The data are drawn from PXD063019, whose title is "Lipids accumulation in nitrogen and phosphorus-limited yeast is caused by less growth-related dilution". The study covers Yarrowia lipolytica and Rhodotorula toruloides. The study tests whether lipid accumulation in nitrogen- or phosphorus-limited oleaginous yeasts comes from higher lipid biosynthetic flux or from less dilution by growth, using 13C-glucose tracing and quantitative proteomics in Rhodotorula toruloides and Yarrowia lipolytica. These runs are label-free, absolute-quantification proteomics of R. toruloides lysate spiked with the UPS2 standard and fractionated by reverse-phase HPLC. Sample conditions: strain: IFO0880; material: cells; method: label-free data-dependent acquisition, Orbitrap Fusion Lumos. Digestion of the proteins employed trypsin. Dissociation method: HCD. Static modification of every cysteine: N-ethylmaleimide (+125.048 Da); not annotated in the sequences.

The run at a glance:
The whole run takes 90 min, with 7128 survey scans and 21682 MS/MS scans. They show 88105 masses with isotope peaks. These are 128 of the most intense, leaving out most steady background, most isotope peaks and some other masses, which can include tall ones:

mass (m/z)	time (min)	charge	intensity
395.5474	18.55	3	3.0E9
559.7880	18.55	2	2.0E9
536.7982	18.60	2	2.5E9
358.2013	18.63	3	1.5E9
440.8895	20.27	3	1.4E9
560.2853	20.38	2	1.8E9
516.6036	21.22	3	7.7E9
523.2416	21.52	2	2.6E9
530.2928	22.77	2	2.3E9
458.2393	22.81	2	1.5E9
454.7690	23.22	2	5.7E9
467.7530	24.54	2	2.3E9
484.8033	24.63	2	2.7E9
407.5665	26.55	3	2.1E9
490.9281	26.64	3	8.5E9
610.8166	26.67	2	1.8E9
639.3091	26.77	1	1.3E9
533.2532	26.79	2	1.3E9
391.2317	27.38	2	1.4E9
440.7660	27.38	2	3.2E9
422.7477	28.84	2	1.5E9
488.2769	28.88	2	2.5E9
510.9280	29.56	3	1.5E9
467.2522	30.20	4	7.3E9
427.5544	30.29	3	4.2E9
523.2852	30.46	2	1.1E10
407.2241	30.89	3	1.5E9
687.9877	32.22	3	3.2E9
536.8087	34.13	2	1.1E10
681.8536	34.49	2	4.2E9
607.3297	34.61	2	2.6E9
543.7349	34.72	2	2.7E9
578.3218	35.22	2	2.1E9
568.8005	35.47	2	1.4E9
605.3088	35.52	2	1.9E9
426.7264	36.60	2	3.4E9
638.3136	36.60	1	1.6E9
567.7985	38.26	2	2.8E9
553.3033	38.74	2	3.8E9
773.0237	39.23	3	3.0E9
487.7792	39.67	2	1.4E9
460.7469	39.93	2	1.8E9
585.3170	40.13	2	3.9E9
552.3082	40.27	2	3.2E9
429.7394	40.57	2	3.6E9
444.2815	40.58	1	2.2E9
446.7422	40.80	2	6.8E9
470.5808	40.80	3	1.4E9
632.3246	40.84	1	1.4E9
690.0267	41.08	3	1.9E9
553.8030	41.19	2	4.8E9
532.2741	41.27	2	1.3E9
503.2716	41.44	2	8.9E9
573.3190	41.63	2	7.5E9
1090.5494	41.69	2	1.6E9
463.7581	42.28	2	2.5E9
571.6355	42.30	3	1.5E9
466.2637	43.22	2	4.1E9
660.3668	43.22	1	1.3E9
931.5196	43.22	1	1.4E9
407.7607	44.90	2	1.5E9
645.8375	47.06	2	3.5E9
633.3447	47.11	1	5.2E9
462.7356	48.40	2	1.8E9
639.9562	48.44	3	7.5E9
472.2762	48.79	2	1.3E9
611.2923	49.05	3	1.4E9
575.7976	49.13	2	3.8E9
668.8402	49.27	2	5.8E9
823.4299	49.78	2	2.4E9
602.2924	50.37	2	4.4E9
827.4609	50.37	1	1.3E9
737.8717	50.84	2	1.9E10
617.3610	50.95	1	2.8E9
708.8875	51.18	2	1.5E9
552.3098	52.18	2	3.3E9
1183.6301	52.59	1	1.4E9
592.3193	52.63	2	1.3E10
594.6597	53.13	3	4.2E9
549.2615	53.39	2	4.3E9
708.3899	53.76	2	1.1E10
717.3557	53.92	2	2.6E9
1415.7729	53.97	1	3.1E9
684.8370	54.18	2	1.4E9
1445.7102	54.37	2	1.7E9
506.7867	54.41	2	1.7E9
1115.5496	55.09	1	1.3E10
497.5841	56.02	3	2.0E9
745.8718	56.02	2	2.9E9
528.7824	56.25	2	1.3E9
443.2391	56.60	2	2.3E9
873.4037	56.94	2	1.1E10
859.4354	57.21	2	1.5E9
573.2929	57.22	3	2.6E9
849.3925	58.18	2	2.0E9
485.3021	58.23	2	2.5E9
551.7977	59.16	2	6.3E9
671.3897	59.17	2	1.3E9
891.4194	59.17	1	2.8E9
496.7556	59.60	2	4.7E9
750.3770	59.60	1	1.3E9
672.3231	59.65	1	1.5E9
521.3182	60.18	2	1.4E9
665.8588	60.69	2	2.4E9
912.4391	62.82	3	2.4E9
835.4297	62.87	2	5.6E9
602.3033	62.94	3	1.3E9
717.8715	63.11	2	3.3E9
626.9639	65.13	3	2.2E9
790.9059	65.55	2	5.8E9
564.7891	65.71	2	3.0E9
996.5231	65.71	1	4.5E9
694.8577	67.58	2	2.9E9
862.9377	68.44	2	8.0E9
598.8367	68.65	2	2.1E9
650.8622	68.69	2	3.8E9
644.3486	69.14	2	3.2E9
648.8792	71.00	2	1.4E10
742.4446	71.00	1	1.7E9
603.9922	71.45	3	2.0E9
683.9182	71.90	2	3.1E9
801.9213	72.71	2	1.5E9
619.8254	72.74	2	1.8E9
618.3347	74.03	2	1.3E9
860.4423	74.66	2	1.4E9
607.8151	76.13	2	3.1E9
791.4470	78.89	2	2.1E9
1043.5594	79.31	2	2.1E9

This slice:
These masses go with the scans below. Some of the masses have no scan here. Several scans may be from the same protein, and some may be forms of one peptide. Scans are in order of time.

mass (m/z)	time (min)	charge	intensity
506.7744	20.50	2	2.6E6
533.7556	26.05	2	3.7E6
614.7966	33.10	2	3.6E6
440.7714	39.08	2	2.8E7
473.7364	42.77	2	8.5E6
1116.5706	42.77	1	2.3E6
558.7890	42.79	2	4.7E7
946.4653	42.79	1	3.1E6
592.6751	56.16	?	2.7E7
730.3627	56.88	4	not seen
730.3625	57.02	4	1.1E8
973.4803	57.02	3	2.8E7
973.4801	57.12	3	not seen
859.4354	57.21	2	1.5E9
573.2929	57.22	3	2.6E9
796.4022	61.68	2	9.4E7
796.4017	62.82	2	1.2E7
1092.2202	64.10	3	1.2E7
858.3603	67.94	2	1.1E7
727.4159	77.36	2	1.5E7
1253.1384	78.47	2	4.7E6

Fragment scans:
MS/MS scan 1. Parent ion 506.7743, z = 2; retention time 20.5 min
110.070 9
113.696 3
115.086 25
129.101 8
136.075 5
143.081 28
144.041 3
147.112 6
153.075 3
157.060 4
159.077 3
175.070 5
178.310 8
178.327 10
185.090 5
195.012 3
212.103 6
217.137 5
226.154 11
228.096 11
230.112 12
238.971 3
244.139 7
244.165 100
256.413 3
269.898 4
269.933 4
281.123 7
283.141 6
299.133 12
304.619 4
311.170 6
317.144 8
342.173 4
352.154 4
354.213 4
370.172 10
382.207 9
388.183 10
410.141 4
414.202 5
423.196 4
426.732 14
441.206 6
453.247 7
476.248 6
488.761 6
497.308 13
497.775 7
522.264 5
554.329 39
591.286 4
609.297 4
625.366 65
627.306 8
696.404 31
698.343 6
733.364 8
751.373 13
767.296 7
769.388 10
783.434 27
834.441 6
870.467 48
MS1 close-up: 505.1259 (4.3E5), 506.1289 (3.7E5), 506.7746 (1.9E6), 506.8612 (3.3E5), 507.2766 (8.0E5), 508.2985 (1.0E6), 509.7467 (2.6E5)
Peak labels:
m/z 147.112: y(1) +K
m/z 244.165: y(2) +P
m/z 497.308: y(5) +PGV
m/z 554.329: y(6) +G
m/z 625.366: y(7) +A
m/z 696.404: y(8) +A
m/z 783.434: y(9) +S
m/z 870.467: y(10) +S
m/z 143.081: b(2) +AA
m/z 230.112: b(3) +S
m/z 317.144: b(4) +S
m/z 388.183: b(5) +A
m/z 769.388: b(10)
m/z 129.101: y(1)-H2O
m/z 226.154: y(2)-H2O
m/z 426.732: y(10)-H2O^2
m/z 212.103: b(3)-H2O
m/z 299.133: b(4)-H2O
m/z 370.172: b(5)-H2O
m/z 441.206: b(6)-H2O
m/z 751.373: b(10)-H2O
m/z 115.086: a(2)
m/z 497.775: precursor-H2O^2
m/z 157.060: internal SS-H2O
m/z 159.077: internal AS
m/z 175.070: internal SS
m/z 283.141: internal AGPG
m/z 311.170: internal GPGV
Likeliest peptide: AASSAAGPGVPK
Reliability: confident
From: NADH dehydrogenase [ubiquinone] 1 alpha subcomplex subunit 4 (FGENESH: predicted gene_2.501, A0A0K3CE64)

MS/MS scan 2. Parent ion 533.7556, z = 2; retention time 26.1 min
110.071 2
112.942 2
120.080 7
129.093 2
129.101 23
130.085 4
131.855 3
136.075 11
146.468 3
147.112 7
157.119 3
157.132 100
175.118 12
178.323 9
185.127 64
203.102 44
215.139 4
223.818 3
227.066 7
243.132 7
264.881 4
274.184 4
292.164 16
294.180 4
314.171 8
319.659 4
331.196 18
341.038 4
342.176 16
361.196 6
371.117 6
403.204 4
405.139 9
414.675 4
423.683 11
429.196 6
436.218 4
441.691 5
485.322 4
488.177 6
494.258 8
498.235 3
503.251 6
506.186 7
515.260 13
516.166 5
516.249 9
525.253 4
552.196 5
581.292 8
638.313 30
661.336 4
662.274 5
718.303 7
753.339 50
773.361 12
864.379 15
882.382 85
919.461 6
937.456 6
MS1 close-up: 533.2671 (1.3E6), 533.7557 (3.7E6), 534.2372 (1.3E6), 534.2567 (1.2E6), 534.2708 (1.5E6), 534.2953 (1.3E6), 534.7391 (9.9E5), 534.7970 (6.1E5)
Peak labels:
m/z 203.102: y(2) +PS
m/z 331.196: y(3) +K
m/z 494.258: y(4) +Y
m/z 581.292: y(5) +S
m/z 638.313: y(6) +G
m/z 319.659: y(6)^2
m/z 753.339: y(7) +D
m/z 882.382: y(8) +E
m/z 441.691: y(8)^2
m/z 498.235: y(9)^2 +L
m/z 185.127: b(2) +AL
m/z 314.171: b(3) +E
m/z 429.196: b(4) +D
m/z 864.379: y(8)-H2O
m/z 718.303: b(7)-H2O
m/z 157.132: a(2)
m/z 215.139: internal LE-CO
m/z 243.132: internal LE
m/z 292.164: internal YK
m/z 436.218: internal GSYK
m/z 136.075: immonium Y
Likeliest peptide: ALEDGSYKPS
Reliability: confident
From: ABC transporter (AAT19DRAFT_14111, A0A2T0AAR4)

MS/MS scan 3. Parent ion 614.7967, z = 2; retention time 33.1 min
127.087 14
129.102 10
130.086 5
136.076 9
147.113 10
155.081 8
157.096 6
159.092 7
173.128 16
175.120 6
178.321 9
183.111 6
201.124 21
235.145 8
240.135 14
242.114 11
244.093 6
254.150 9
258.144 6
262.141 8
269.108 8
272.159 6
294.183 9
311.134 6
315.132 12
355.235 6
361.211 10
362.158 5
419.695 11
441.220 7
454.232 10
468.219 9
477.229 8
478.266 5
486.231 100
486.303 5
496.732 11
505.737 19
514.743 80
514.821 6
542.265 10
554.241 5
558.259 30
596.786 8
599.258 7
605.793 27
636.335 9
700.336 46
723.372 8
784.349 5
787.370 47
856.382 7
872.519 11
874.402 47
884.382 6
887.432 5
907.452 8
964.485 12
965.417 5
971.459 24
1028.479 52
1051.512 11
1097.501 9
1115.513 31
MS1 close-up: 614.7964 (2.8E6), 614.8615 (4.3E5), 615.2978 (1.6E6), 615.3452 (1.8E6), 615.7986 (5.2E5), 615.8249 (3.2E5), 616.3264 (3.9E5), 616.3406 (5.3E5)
Peak labels:
m/z 147.113: y(1) +K
m/z 294.183: y(2) +F
m/z 441.220: y(3) +M(+15.99)
m/z 542.265: y(4) +T
m/z 700.336: y(6) +SA
m/z 787.370: y(7) +S
m/z 874.402: y(8) +S
m/z 971.459: y(9) +P
m/z 486.231: y(9)^2
m/z 1028.479: y(10) +G
m/z 514.743: y(10)^2
m/z 1115.513: y(11) +S
m/z 558.259: y(11)^2
m/z 201.124: b(2) +LS
m/z 258.144: b(3) +G
m/z 129.102: y(1)-H2O
m/z 130.086: y(1)-NH3
m/z 478.266: y(4)-CH4SO
m/z 636.335: y(6)-CH4SO
m/z 723.372: y(7)-CH4SO
m/z 856.382: y(8)-H2O
m/z 907.452: y(9)-CH4SO
m/z 454.232: y(9)-CH4SO^2
m/z 477.229: y(9)-H2O^2
m/z 964.485: y(10)-CH4SO
m/z 505.737: y(10)-H2O^2
m/z 1051.512: y(11)-CH4SO
m/z 1097.501: y(11)-H2O
m/z 183.111: b(2)-H2O
m/z 240.135: b(3)-H2O
m/z 173.128: a(2)
m/z 605.793: precursor-H2O^2
m/z 127.087: internal GP-CO
m/z 155.081: internal GP
m/z 242.114: internal SGP
Likeliest peptide: LSGPSSSATM(+15.99)FK
Reliability: confident
From: Nucleolar GTP-binding protein 2 (FGENESH: predicted gene_5.436, A0A0K3CET4)

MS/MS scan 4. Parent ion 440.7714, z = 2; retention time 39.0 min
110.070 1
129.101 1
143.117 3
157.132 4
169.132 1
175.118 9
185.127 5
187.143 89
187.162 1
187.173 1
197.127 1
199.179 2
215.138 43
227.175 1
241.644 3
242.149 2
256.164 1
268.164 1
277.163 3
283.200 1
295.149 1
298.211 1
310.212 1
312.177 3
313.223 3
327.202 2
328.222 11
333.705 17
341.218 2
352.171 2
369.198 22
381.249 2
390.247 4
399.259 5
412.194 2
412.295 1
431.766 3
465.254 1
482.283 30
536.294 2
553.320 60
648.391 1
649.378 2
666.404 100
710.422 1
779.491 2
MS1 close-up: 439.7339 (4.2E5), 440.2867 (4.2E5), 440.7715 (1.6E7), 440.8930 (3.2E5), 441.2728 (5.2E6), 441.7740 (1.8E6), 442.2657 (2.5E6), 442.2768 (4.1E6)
Peak labels:
m/z 175.118: y(1) +R
m/z 312.177: y(2) +H
m/z 369.198: y(3) +G
m/z 482.283: y(4) +L
m/z 241.644: y(4)^2
m/z 553.320: y(5) +A
m/z 277.163: y(5)^2
m/z 666.404: y(6) +L
m/z 333.705: y(6)^2
m/z 779.491: y(7) +L
m/z 390.247: y(7)^2
m/z 215.138: b(2) +TL
m/z 328.222: b(3) +L
m/z 399.259: b(4) +A
m/z 295.149: y(2)-NH3
m/z 352.171: y(3)-NH3
m/z 465.254: y(4)-NH3
m/z 536.294: y(5)-NH3
m/z 649.378: y(6)-NH3
m/z 197.127: b(2)-H2O
m/z 310.212: b(3)-H2O
m/z 381.249: b(4)-H2O
m/z 187.143: a(2)
m/z 431.766: precursor-H2O^2
m/z 157.132: internal LA-CO
m/z 185.127: internal LA
m/z 199.179: internal LL-CO
m/z 227.175: internal LL
m/z 242.149: internal ALG
m/z 298.211: internal LLA
m/z 110.070: immonium H
Likeliest peptide: TLLALGHR
Reliability: confident
From: RHTO0S11e04874g1_1 (RHTO0S_11e04874g, A0A061BD38)

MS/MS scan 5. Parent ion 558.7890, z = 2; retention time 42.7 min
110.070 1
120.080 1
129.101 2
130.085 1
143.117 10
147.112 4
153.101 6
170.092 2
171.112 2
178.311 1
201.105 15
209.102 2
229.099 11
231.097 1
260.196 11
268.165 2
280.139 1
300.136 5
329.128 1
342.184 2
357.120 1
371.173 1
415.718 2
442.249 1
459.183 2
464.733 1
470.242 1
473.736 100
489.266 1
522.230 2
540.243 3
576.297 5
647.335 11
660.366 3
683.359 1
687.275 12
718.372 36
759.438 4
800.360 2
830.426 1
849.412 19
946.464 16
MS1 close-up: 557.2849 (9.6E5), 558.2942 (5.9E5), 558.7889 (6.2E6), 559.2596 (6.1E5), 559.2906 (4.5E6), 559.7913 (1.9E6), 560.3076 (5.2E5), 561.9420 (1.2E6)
Peak labels:
m/z 147.112: y(1) +K
m/z 260.196: y(2) +I
m/z 489.266: y(4) +ND
m/z 576.297: y(5) +S
m/z 647.335: y(6) +A
m/z 718.372: y(7) +A
m/z 849.412: y(8) +M
m/z 946.464: y(9) +P
m/z 473.736: y(9)^2
m/z 171.112: b(2) +GL
m/z 268.165: b(3) +P
m/z 470.242: b(5) +MA
m/z 129.101: y(1)-H2O
m/z 130.085: y(1)-NH3
m/z 280.139: y(5)-NH3^2
m/z 464.733: y(9)-H2O^2
m/z 153.101: b(2)-H2O
m/z 143.117: a(2)
m/z 442.249: a(5)
m/z 201.105: internal PM-CO
m/z 229.099: internal PM
m/z 300.136: internal PMA
m/z 342.184: internal LPM
m/z 371.173: internal PMAA
Likeliest peptide: GLPMAASNDIK
Reliability: confident
From: ABC transporter (AAT19DRAFT_14111, A0A2T0AAR4)

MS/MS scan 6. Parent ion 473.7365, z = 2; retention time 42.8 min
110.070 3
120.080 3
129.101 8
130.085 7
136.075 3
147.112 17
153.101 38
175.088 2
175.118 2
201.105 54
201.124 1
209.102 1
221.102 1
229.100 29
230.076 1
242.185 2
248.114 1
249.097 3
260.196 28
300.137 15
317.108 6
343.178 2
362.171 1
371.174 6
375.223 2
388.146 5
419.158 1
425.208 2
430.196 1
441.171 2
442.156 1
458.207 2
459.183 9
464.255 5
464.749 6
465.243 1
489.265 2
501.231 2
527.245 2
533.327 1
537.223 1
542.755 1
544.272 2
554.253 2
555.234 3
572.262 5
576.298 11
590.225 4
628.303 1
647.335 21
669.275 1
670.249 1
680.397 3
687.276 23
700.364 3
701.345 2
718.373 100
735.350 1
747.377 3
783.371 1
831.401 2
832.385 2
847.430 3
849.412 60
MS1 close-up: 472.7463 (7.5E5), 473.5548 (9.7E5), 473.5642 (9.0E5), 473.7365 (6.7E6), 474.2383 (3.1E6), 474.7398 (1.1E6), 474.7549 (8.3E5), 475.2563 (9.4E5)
Compared with scan 5, the neutral mass is about 170.11 Da lighter. The two peak together, so the shorter may have broken off the longer in the ion source. The peaks in common include scan 5's y(1), y(2), y(4), y(5), y(6), y(7) and y(8). Shifted by that mass: scan 5's b(5) to 300.137 (b(3) here).
Peak labels:
m/z 147.112: y(1) +K
m/z 260.196: y(2) +I
m/z 375.223: y(3) +D
m/z 489.265: y(4) +N
m/z 576.298: y(5) +S
m/z 647.335: y(6) +A
m/z 718.373: y(7) +A
m/z 849.412: y(8) +M
m/z 425.208: y(8)^2
m/z 229.100: b(2) +PM
m/z 300.137: b(3) +A
m/z 371.174: b(4) +A
m/z 458.207: b(5) +S
m/z 687.276: b(7) +ND
m/z 129.101: y(1)-H2O
m/z 130.085: y(1)-NH3
m/z 242.185: y(2)-H2O
m/z 700.364: y(7)-H2O
m/z 701.345: y(7)-NH3
m/z 831.401: y(8)-H2O
m/z 832.385: y(8)-NH3
m/z 670.249: b(7)-NH3
m/z 201.105: a(2)
m/z 343.178: a(4)
m/z 230.076: internal ND
m/z 317.108: internal SND
m/z 388.146: internal ASND
Likeliest peptide: PMAASNDIK
Reliability: confident
From: ABC transporter (AAT19DRAFT_14111, A0A2T0AAR4)

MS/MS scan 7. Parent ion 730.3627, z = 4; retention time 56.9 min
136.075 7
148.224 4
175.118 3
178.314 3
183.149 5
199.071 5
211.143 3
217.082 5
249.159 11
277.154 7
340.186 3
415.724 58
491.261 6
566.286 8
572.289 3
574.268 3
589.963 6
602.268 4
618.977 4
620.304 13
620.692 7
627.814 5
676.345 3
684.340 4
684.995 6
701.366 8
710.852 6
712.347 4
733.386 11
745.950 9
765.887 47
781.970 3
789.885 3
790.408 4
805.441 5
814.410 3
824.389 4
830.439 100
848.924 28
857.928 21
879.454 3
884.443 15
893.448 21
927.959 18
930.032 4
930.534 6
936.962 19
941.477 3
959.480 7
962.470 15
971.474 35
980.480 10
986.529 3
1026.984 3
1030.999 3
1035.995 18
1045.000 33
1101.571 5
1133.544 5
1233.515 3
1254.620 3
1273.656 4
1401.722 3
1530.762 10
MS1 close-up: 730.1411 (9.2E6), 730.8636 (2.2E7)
Peak labels:
m/z 491.261: y(4)
m/z 620.304: y(5) +E
m/z 733.386: y(6) +L
m/z 830.439: y(7) +P
m/z 415.724: y(7)^2
m/z 959.480: y(8) +E
m/z 1133.544: y(10) +SS
m/z 277.154: b(2) +YL
m/z 1273.656: b(11)
m/z 1401.722: b(12) +Q
m/z 701.366: b(12)^2
m/z 1530.762: b(13) +E
m/z 765.887: b(13)^2
m/z 814.410: b(14)^2 +P
m/z 857.928: b(15)^2 +S
m/z 572.289: b(15)^3
m/z 893.448: b(16)^2 +A
m/z 936.962: b(17)^2 +S
m/z 980.480: b(18)^2 +S
m/z 1045.000: b(19)^2 +E
m/z 941.477: y(8)-H2O
m/z 848.924: b(15)-H2O^2
m/z 884.443: b(16)-H2O^2
m/z 927.959: b(17)-H2O^2
m/z 971.474: b(18)-H2O^2
m/z 1035.995: b(19)-H2O^2
m/z 249.159: a(2)
m/z 183.149: internal PL-CO
m/z 199.071: internal SE-H2O
m/z 211.143: internal PL
m/z 217.082: internal SE
m/z 340.186: internal EPL
m/z 136.075: immonium Y
Likeliest peptide: YLASIRPYHTAQEPSASSEPLESWAK
Reliability: confident
From: Nucleolar GTP-binding protein 2 (FGENESH: predicted gene_5.436, A0A0K3CET4)

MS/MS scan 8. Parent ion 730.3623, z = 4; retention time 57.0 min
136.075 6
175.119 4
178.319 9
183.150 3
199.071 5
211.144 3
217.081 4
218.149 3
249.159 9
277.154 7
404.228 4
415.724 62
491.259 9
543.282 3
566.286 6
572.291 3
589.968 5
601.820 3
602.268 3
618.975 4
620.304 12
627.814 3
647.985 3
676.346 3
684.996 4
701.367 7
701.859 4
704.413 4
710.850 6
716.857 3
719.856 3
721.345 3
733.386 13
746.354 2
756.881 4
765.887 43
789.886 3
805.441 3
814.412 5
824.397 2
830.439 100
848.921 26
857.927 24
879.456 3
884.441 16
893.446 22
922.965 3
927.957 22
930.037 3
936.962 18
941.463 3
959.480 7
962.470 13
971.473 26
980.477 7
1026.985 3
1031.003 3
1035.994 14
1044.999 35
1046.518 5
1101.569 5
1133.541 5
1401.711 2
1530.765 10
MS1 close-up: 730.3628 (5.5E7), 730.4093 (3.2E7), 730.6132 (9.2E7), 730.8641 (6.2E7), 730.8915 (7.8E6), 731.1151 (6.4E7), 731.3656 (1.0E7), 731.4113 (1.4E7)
The same precursor as scan 7 and at about the same time. Recurring here: that scan's b(19)^2, y(4), y(5), y(6), y(7), y(7)^2, y(8) and y(10).
Peak labels:
m/z 218.149: y(2) +AK
m/z 404.228: y(3) +W
m/z 491.259: y(4) +S
m/z 620.304: y(5) +E
m/z 733.386: y(6) +L
m/z 830.439: y(7) +P
m/z 415.724: y(7)^2
m/z 959.480: y(8) +E
m/z 1046.518: y(9) +S
m/z 1133.541: y(10) +S
m/z 277.154: b(2) +YL
m/z 704.413: b(6)
m/z 1101.569: b(9) +PYH
m/z 601.820: b(10)^2 +T
m/z 1401.711: b(12) +AQ
m/z 701.367: b(12)^2
m/z 1530.765: b(13) +E
m/z 765.887: b(13)^2
m/z 814.412: b(14)^2 +P
m/z 543.282: b(14)^3
m/z 857.927: b(15)^2 +S
m/z 572.291: b(15)^3
m/z 893.446: b(16)^2 +A
m/z 936.962: b(17)^2 +S
m/z 980.477: b(18)^2 +S
m/z 1044.999: b(19)^2 +E
m/z 941.463: y(8)-H2O
m/z 756.881: b(13)-H2O^2
m/z 848.921: b(15)-H2O^2
m/z 884.441: b(16)-H2O^2
m/z 927.957: b(17)-H2O^2
m/z 971.473: b(18)-H2O^2
m/z 1035.994: b(19)-H2O^2
m/z 249.159: a(2)
m/z 183.150: internal PL-CO
m/z 199.071: internal SE-H2O
m/z 211.144: internal PL
m/z 217.081: internal SE
m/z 136.075: immonium Y
Likeliest peptide: YLASIRPYHTAQEPSASSEPLESWAK
Reliability: confident
From: Nucleolar GTP-binding protein 2 (FGENESH: predicted gene_5.436, A0A0K3CET4)

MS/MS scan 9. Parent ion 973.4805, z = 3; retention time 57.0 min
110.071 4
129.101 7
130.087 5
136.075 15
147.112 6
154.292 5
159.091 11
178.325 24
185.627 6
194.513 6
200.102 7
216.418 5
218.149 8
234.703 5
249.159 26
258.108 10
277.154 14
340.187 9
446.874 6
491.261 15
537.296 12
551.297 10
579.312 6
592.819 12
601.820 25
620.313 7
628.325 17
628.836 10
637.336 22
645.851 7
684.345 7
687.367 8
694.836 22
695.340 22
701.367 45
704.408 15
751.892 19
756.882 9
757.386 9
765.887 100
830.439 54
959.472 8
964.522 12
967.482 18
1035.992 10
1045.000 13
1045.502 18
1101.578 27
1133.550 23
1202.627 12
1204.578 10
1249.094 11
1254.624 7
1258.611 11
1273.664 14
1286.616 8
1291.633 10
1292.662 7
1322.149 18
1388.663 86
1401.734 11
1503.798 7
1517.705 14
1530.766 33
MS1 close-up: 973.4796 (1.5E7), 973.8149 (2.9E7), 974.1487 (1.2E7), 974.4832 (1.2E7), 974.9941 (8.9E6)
Same neutral mass as scan 8, at another charge and at about the same time. Shared peaks include that scan's b(13), b(13)^2, b(19)^2, y(2), y(4), y(7), y(8) and y(10).
Peak labels:
m/z 147.112: y(1) +K
m/z 218.149: y(2) +A
m/z 491.261: y(4) +SW
m/z 830.439: y(7) +PLE
m/z 959.472: y(8) +E
m/z 1133.550: y(10) +SS
m/z 1204.578: y(11) +A
m/z 1388.663: y(13) +PS
m/z 694.836: y(13)^2
m/z 1517.705: y(14) +E
m/z 277.154: b(2) +YL
m/z 704.408: b(6)
m/z 964.522: b(8) +PY
m/z 1101.578: b(9) +H
m/z 551.297: b(9)^2
m/z 1202.627: b(10) +T
m/z 601.820: b(10)^2
m/z 1273.664: b(11) +A
m/z 637.336: b(11)^2
m/z 1401.734: b(12) +Q
m/z 701.367: b(12)^2
m/z 1530.766: b(13) +E
m/z 765.887: b(13)^2
m/z 1045.000: b(19)^2
m/z 129.101: y(1)-H2O
m/z 130.087: y(1)-NH3
m/z 592.819: b(10)-H2O^2
m/z 628.325: b(11)-H2O^2
m/z 756.882: b(13)-H2O^2
m/z 1035.992: b(19)-H2O^2
m/z 1249.094: b(23)-H2O^2
m/z 249.159: a(2)
m/z 967.482: precursor-H2O^3
m/z 200.102: internal AQ
m/z 258.108: internal QE
m/z 340.187: internal EPL
m/z 110.071: immonium H
m/z 136.075: immonium Y
m/z 159.091: immonium W
m/z 695.340: y(13)^2 M+1
m/z 757.386: b(13)-H2O^2 M+1
m/z 1045.502: b(19)^2 M+1
Likeliest peptide: YLASIRPYHTAQEPSASSEPLESWAK
Reliability: confident
From: Nucleolar GTP-binding protein 2 (FGENESH: predicted gene_5.436, A0A0K3CET4)

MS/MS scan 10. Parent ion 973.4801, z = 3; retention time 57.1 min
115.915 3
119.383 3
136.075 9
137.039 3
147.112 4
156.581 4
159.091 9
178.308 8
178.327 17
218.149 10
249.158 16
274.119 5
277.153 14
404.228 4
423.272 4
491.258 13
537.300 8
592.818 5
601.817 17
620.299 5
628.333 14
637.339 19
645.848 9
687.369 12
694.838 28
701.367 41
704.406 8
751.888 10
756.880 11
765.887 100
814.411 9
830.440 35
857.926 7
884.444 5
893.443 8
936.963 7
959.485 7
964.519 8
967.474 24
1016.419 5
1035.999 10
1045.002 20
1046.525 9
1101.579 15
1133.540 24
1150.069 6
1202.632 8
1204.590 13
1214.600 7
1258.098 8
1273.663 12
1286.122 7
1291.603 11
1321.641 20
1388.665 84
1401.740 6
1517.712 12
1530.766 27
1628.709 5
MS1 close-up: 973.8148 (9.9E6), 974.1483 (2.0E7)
Same precursor as scan 9 and at about the same time. Shared peaks include that scan's y(4), y(7), y(8), y(10), y(11), y(13), y(13)^2 and y(14).
Peak labels:
m/z 147.112: y(1) +K
m/z 218.149: y(2) +A
m/z 404.228: y(3) +W
m/z 491.258: y(4) +S
m/z 620.299: y(5) +E
m/z 830.440: y(7) +PL
m/z 959.485: y(8) +E
m/z 1046.525: y(9) +S
m/z 1133.540: y(10) +S
m/z 1204.590: y(11) +A
m/z 1291.603: y(12) +S
m/z 1388.665: y(13) +P
m/z 694.838: y(13)^2
m/z 1517.712: y(14) +E
m/z 1286.122: y(23)^2
m/z 1321.641: y(24)^2 +A
m/z 277.153: b(2) +YL
m/z 704.406: b(6)
m/z 964.519: b(8) +PY
m/z 1101.579: b(9) +H
m/z 1202.632: b(10) +T
m/z 601.817: b(10)^2
m/z 1273.663: b(11) +A
m/z 637.339: b(11)^2
m/z 1401.740: b(12) +Q
m/z 701.367: b(12)^2
m/z 1530.766: b(13) +E
m/z 765.887: b(13)^2
m/z 814.411: b(14)^2 +P
m/z 857.926: b(15)^2 +S
m/z 893.443: b(16)^2 +A
m/z 936.963: b(17)^2 +S
m/z 1045.002: b(19)^2 +SE
m/z 1150.069: b(21)^2 +PL
m/z 1214.600: b(22)^2 +E
m/z 1258.098: b(23)^2 +S
m/z 687.369: b(6)-NH3
m/z 592.818: b(10)-H2O^2
m/z 628.333: b(11)-H2O^2
m/z 756.880: b(13)-H2O^2
m/z 884.444: b(16)-H2O^2
m/z 1035.999: b(19)-H2O^2
m/z 249.158: a(2)
m/z 967.474: precursor-H2O^3
m/z 274.119: internal SW
m/z 136.075: immonium Y
m/z 159.091: immonium W
Likeliest peptide: YLASIRPYHTAQEPSASSEPLESWAK
Reliability: confident
From: Nucleolar GTP-binding protein 2 (FGENESH: predicted gene_5.436, A0A0K3CET4)

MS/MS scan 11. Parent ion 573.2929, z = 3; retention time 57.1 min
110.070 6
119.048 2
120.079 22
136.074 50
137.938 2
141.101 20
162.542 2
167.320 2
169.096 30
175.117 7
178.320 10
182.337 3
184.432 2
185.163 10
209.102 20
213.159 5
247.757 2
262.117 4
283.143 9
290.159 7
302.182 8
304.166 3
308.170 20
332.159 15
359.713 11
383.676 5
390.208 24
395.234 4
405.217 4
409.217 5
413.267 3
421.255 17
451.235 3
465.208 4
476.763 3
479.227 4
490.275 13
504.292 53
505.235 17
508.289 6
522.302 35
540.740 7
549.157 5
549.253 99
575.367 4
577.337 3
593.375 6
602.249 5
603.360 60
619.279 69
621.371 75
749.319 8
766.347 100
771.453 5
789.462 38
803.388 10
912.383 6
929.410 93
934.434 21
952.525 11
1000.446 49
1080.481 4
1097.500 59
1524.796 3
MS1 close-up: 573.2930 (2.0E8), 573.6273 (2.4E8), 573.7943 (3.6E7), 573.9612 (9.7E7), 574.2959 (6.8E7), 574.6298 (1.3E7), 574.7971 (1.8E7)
Peak labels:
m/z 175.117: y(1) +R
m/z 390.208: y(3) +SQ
m/z 505.235: y(4) +D
m/z 619.279: y(5) +N
m/z 766.347: y(6) +F
m/z 383.676: y(6)^2
m/z 929.410: y(7) +Y
m/z 465.208: y(7)^2
m/z 1000.446: y(8) +A
m/z 1097.500: y(9) +P
m/z 549.253: y(9)^2
m/z 209.102: b(2) +HA
m/z 308.170: b(3) +V
m/z 421.255: b(4) +I
m/z 522.302: b(5) +T
m/z 621.371: b(6) +V
m/z 359.713: b(7)^2 +P
m/z 789.462: b(8) +A
m/z 395.234: b(8)^2
m/z 952.525: b(9) +Y
m/z 476.763: b(9)^2
m/z 602.249: y(5)-NH3
m/z 749.319: y(6)-NH3
m/z 912.383: y(7)-NH3
m/z 1080.481: y(9)-NH3
m/z 540.740: y(9)-NH3^2
m/z 290.159: b(3)-H2O
m/z 504.292: b(5)-H2O
m/z 603.360: b(6)-H2O
m/z 302.182: b(6)-H2O^2
m/z 771.453: b(8)-H2O
m/z 593.375: a(6)
m/z 141.101: internal PA-CO
m/z 169.096: internal PA
m/z 185.163: internal VI-CO
m/z 213.159: internal VI
m/z 262.117: internal FN
m/z 332.159: internal PAY
m/z 479.227: internal PAYF
m/z 110.070: immonium H
m/z 120.079: immonium F
m/z 136.074: immonium Y
Likeliest peptide: HAVITVPAYFNDSQR
Reliability: confident
From: Iron-sulfur cluster biogenesis chaperone, mitochondrial (RHTO0S_10e00210g, A0A061B5K6)

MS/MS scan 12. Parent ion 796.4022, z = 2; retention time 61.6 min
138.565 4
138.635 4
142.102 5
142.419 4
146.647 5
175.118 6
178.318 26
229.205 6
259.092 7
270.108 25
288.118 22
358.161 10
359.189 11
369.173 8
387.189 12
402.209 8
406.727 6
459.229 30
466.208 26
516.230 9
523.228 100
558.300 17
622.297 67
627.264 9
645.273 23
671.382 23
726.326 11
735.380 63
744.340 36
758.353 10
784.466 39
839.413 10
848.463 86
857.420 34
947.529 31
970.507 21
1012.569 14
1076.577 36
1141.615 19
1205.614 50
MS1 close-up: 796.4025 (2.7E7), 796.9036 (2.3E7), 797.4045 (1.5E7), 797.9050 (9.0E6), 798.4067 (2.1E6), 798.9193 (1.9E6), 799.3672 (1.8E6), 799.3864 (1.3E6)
Peak labels:
m/z 175.118: y(1) +R
m/z 466.208: y(4) +GM(+15.99)S
m/z 523.228: y(5) +G
m/z 622.297: y(6) +V
m/z 735.380: y(7) +L
m/z 848.463: y(8) +I
m/z 947.529: y(9) +V
m/z 1076.577: y(10) +E
m/z 1205.614: y(11) +E
m/z 288.118: b(3) +ASE
m/z 387.189: b(4) +V
m/z 516.230: b(5) +E
m/z 645.273: b(6) +E
m/z 744.340: b(7) +V
m/z 857.420: b(8) +I
m/z 970.507: b(9) +L
m/z 402.209: y(4)-CH4SO
m/z 459.229: y(5)-CH4SO
m/z 558.300: y(6)-CH4SO
m/z 671.382: y(7)-CH4SO
m/z 359.189: y(7)-H2O^2
m/z 784.466: y(8)-CH4SO
m/z 1141.615: y(11)-CH4SO
m/z 270.108: b(3)-H2O
m/z 369.173: b(4)-H2O
m/z 627.264: b(6)-H2O
m/z 726.326: b(7)-H2O
m/z 839.413: b(8)-H2O
m/z 259.092: internal EE
m/z 358.161: internal EVE
Likeliest peptide: ASEVEEVILVGGM(+15.99)SR
Reliability: confident
From: Iron-sulfur cluster biogenesis chaperone, mitochondrial (RHTO0S_10e00210g, A0A061B5K6)

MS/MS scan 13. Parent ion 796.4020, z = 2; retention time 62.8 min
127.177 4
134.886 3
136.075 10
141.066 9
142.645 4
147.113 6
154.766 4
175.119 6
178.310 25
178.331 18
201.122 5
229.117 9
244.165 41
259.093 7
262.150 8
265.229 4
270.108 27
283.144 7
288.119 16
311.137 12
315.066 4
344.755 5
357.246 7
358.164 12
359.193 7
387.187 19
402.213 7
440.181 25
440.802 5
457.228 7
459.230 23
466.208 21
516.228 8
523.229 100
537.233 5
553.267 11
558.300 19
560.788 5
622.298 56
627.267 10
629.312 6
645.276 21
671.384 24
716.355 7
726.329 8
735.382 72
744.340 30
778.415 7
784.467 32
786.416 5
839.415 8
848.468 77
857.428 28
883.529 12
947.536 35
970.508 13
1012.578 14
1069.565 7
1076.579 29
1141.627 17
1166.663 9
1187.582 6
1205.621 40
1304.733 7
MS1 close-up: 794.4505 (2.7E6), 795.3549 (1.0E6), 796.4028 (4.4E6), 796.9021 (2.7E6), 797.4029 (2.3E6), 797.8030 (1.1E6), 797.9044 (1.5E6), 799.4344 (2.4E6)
Same precursor as scan 12. The peaks in common include scan 12's y(4), y(5), y(6), y(7), y(8), y(9), y(10) and y(11).
Peak labels:
m/z 175.119: y(1) +R
m/z 262.150: y(2) +S
m/z 466.208: y(4) +GM(+15.99)
m/z 523.229: y(5) +G
m/z 622.298: y(6) +V
m/z 735.382: y(7) +L
m/z 848.468: y(8) +I
m/z 947.536: y(9) +V
m/z 1076.579: y(10) +E
m/z 1205.621: y(11) +E
m/z 288.119: b(3) +ASE
m/z 387.187: b(4) +V
m/z 516.228: b(5) +E
m/z 645.276: b(6) +E
m/z 744.340: b(7) +V
m/z 857.428: b(8) +I
m/z 970.508: b(9) +L
m/z 402.213: y(4)-CH4SO
m/z 459.230: y(5)-CH4SO
m/z 558.300: y(6)-CH4SO
m/z 671.384: y(7)-CH4SO
m/z 359.193: y(7)-H2O^2
m/z 784.467: y(8)-CH4SO
m/z 1012.578: y(10)-CH4SO
m/z 1141.627: y(11)-CH4SO
m/z 141.066: b(2)-H2O
m/z 270.108: b(3)-H2O
m/z 627.267: b(6)-H2O
m/z 726.329: b(7)-H2O
m/z 839.415: b(8)-H2O
m/z 201.122: internal EV-CO
m/z 229.117: internal EV
m/z 259.093: internal EE
m/z 358.164: internal EVE
m/z 457.228: internal VEEV
Likeliest peptide: ASEVEEVILVGGM(+15.99)SR
Reliability: confident
From: Iron-sulfur cluster biogenesis chaperone, mitochondrial (RHTO0S_10e00210g, A0A061B5K6)

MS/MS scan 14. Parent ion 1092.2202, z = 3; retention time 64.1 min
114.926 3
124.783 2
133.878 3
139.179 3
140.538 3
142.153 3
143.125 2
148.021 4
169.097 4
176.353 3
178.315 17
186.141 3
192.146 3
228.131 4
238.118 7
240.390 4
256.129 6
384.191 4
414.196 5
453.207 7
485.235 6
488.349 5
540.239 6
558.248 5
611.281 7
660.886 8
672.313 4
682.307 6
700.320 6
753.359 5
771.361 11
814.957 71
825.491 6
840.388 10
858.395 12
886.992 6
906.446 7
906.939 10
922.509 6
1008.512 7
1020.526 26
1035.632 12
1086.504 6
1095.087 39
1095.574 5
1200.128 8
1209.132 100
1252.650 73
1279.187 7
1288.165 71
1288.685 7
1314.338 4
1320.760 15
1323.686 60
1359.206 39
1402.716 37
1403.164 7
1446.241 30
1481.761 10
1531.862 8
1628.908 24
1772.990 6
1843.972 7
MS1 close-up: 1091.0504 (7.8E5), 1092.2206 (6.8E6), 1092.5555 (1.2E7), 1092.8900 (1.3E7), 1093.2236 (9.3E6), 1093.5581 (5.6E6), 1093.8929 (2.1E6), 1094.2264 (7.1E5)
Peak labels:
m/z 825.491: y(8)
m/z 1035.632: y(10) +PL
m/z 1320.760: y(13) +PST
m/z 660.886: y(13)^2
m/z 1531.862: y(15) +PN
m/z 1628.908: y(16) +P
m/z 814.957: y(16)^2
m/z 1772.990: y(18) +GS
m/z 886.992: y(18)^2
m/z 1843.972: y(19) +A
m/z 922.509: y(19)^2
m/z 1095.087: y(22)^2 +PTF
m/z 1209.132: y(24)^2 +PM
m/z 1252.650: y(25)^2 +S
m/z 1288.165: y(26)^2 +A
m/z 1323.686: y(27)^2 +A
m/z 1359.206: y(28)^2 +A
m/z 1402.716: y(29)^2 +S
m/z 1446.241: y(30)^2 +S
m/z 1481.761: y(31)^2 +A
m/z 1020.526: y(32)^3 +P
m/z 384.191: b(5)
m/z 558.248: b(7) +SS
m/z 700.320: b(9) +AA
m/z 771.361: b(10) +A
m/z 858.395: b(11) +S
m/z 1086.504: b(13) +PM
m/z 1200.128: y(24)-H2O^2
m/z 1279.187: y(26)-H2O^2
m/z 453.207: b(6)-H2O
m/z 540.239: b(7)-H2O
m/z 611.281: b(8)-H2O
m/z 682.307: b(9)-H2O
m/z 753.359: b(10)-H2O
m/z 840.388: b(11)-H2O
m/z 169.097: internal PA
m/z 238.118: internal SPA-H2O
m/z 256.129: internal SPA
m/z 414.196: internal PASSA
m/z 485.235: internal PASSAA
Likeliest peptide: AGSPASSAAASPMPTFAGSPPNPSTPLPRPVSAAK
Reliability: fairly confident
From: SGF29 tudor-like domain-domain containing protein (AAT19DRAFT_13439, A0A2T0AEJ1)

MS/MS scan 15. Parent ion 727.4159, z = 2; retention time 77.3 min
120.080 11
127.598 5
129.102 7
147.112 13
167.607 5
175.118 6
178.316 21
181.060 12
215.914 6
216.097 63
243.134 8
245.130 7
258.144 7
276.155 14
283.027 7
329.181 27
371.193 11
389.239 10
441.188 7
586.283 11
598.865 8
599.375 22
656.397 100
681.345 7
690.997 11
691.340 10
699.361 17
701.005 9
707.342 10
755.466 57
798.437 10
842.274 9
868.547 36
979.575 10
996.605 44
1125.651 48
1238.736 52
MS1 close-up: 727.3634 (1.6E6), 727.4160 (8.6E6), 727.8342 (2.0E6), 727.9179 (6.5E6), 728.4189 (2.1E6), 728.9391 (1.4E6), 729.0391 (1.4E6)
Peak labels:
m/z 147.112: y(1) +K
m/z 276.155: y(2) +Q(+0.98)
m/z 389.239: y(3) +I
m/z 599.375: y(5) +PL
m/z 656.397: y(6) +G
m/z 755.466: y(7) +V
m/z 868.547: y(8) +L
m/z 996.605: y(9) +Q
m/z 1125.651: y(10) +E
m/z 1238.736: y(11) +L
m/z 216.097: b(2) +SQ
m/z 329.181: b(3) +L
m/z 586.283: b(5) +EQ
m/z 699.361: b(6) +L
m/z 798.437: b(7) +V
m/z 129.102: y(1)-H2O
m/z 258.144: y(2)-H2O
m/z 979.575: y(9)-NH3
m/z 243.134: internal LE
m/z 371.193: internal QLE
Likeliest peptide: SQLEQLVGPLIQ(+0.98)K
Reliability: confident
From: Iron-sulfur cluster biogenesis chaperone, mitochondrial (RHTO0S_10e00210g, A0A061B5K6)

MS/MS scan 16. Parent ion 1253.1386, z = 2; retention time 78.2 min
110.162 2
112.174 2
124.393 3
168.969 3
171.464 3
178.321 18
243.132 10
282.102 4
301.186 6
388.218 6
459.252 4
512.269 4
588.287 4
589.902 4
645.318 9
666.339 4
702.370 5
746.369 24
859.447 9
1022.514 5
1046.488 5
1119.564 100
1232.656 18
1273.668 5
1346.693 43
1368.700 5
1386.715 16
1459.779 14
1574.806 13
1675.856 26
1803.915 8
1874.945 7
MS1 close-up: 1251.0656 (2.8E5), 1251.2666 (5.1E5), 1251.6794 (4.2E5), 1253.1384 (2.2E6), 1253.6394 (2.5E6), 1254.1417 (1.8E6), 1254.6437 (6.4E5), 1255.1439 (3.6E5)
Peak labels:
m/z 301.186: y(3) +GPK
m/z 388.218: y(4) +S
m/z 459.252: y(5) +A
m/z 645.318: y(7) +AD
m/z 746.369: y(8) +T
m/z 859.447: y(9) +I
m/z 1022.514: y(10) +Y
m/z 1119.564: y(11) +P
m/z 1232.656: y(12) +L
m/z 1346.693: y(13) +N
m/z 1459.779: y(14) +I
m/z 1574.806: y(15) +D
m/z 1675.856: y(16) +T
m/z 1803.915: y(17) +Q
m/z 1874.945: y(18) +A
m/z 243.132: b(2) +IE
m/z 702.370: b(7)
m/z 1046.488: b(10) +QTD
m/z 1386.715: b(13) +INL
m/z 512.269: b(5)-H2O
m/z 1368.700: b(13)-H2O
Likeliest peptide: IELSSTAQTDINLPYITADASGPK
Reliability: confident
From: Iron-sulfur cluster biogenesis chaperone, mitochondrial (RHTO0S_10e00210g, A0A061B5K6)

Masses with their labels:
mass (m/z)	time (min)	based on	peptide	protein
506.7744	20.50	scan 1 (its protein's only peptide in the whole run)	AASSAAGPGVPK	NADH dehydrogenase [ubiquinone] 1 alpha subcomplex subunit 4 (A0A0K3CE64) (rests on one peptide)
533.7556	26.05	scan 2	ALEDGSYKPS	ABC transporter (A0A2T0AAR4)
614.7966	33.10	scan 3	LSGPSSSATM(+15.99)FK	Nucleolar GTP-binding protein 2 (A0A0K3CET4)
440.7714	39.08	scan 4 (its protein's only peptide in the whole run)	TLLALGHR	RHTO0S11e04874g1_1 (A0A061BD38) (rests on one peptide)
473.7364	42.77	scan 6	PMAASNDIK	ABC transporter (A0A2T0AAR4)
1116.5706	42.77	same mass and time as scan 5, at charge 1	GLPMAASNDIK	ABC transporter (A0A2T0AAR4)
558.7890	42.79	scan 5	GLPMAASNDIK	ABC transporter (A0A2T0AAR4)
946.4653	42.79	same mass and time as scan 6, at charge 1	PMAASNDIK	ABC transporter (A0A2T0AAR4)
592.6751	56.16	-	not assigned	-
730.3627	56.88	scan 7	YLASIRPYHTAQEPSASSEPLESWAK	Nucleolar GTP-binding protein 2 (A0A0K3CET4)
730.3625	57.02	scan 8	YLASIRPYHTAQEPSASSEPLESWAK	Nucleolar GTP-binding protein 2 (A0A0K3CET4)
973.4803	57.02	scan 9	YLASIRPYHTAQEPSASSEPLESWAK	Nucleolar GTP-binding protein 2 (A0A0K3CET4)
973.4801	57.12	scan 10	YLASIRPYHTAQEPSASSEPLESWAK	Nucleolar GTP-binding protein 2 (A0A0K3CET4)
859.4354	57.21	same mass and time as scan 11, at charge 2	HAVITVPAYFNDSQR	Iron-sulfur cluster biogenesis chaperone, mitochondrial (A0A061B5K6)
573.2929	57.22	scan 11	HAVITVPAYFNDSQR	Iron-sulfur cluster biogenesis chaperone, mitochondrial (A0A061B5K6)
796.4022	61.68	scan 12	ASEVEEVILVGGM(+15.99)SR	Iron-sulfur cluster biogenesis chaperone, mitochondrial (A0A061B5K6)
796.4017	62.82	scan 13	ASEVEEVILVGGM(+15.99)SR	Iron-sulfur cluster biogenesis chaperone, mitochondrial (A0A061B5K6)
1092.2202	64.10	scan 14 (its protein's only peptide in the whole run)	AGSPASSAAASPMPTFAGSPPNPSTPLPRPVSAAK	SGF29 tudor-like domain-domain containing protein (A0A2T0AEJ1) (rests on one peptide)
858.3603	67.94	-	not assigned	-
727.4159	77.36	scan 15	SQLEQLVGPLIQ(+0.98)K	Iron-sulfur cluster biogenesis chaperone, mitochondrial (A0A061B5K6)
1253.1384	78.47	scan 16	IELSSTAQTDINLPYITADASGPK	Iron-sulfur cluster biogenesis chaperone, mitochondrial (A0A061B5K6)

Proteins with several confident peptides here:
- Scans 2, 5 and 6: 3 peptides of ABC transporter (AAT19DRAFT_14111, A0A2T0AAR4). These scans cover residues 43-53 and 148-157 of its 1480 residues.
- Scans 3, 7, 8, 9 and 10: 2 peptides of Nucleolar GTP-binding protein 2 (FGENESH: predicted gene_5.436, A0A0K3CET4). These scans cover residues 620-631 and 845-870 of its 1427 residues.
- Scans 11, 12, 13, 15 and 16: 4 peptides of Iron-sulfur cluster biogenesis chaperone, mitochondrial (RHTO0S_10e00210g, A0A061B5K6). These scans cover residues 168-182, 297-320, 329-341 and 357-371 of its 660 residues.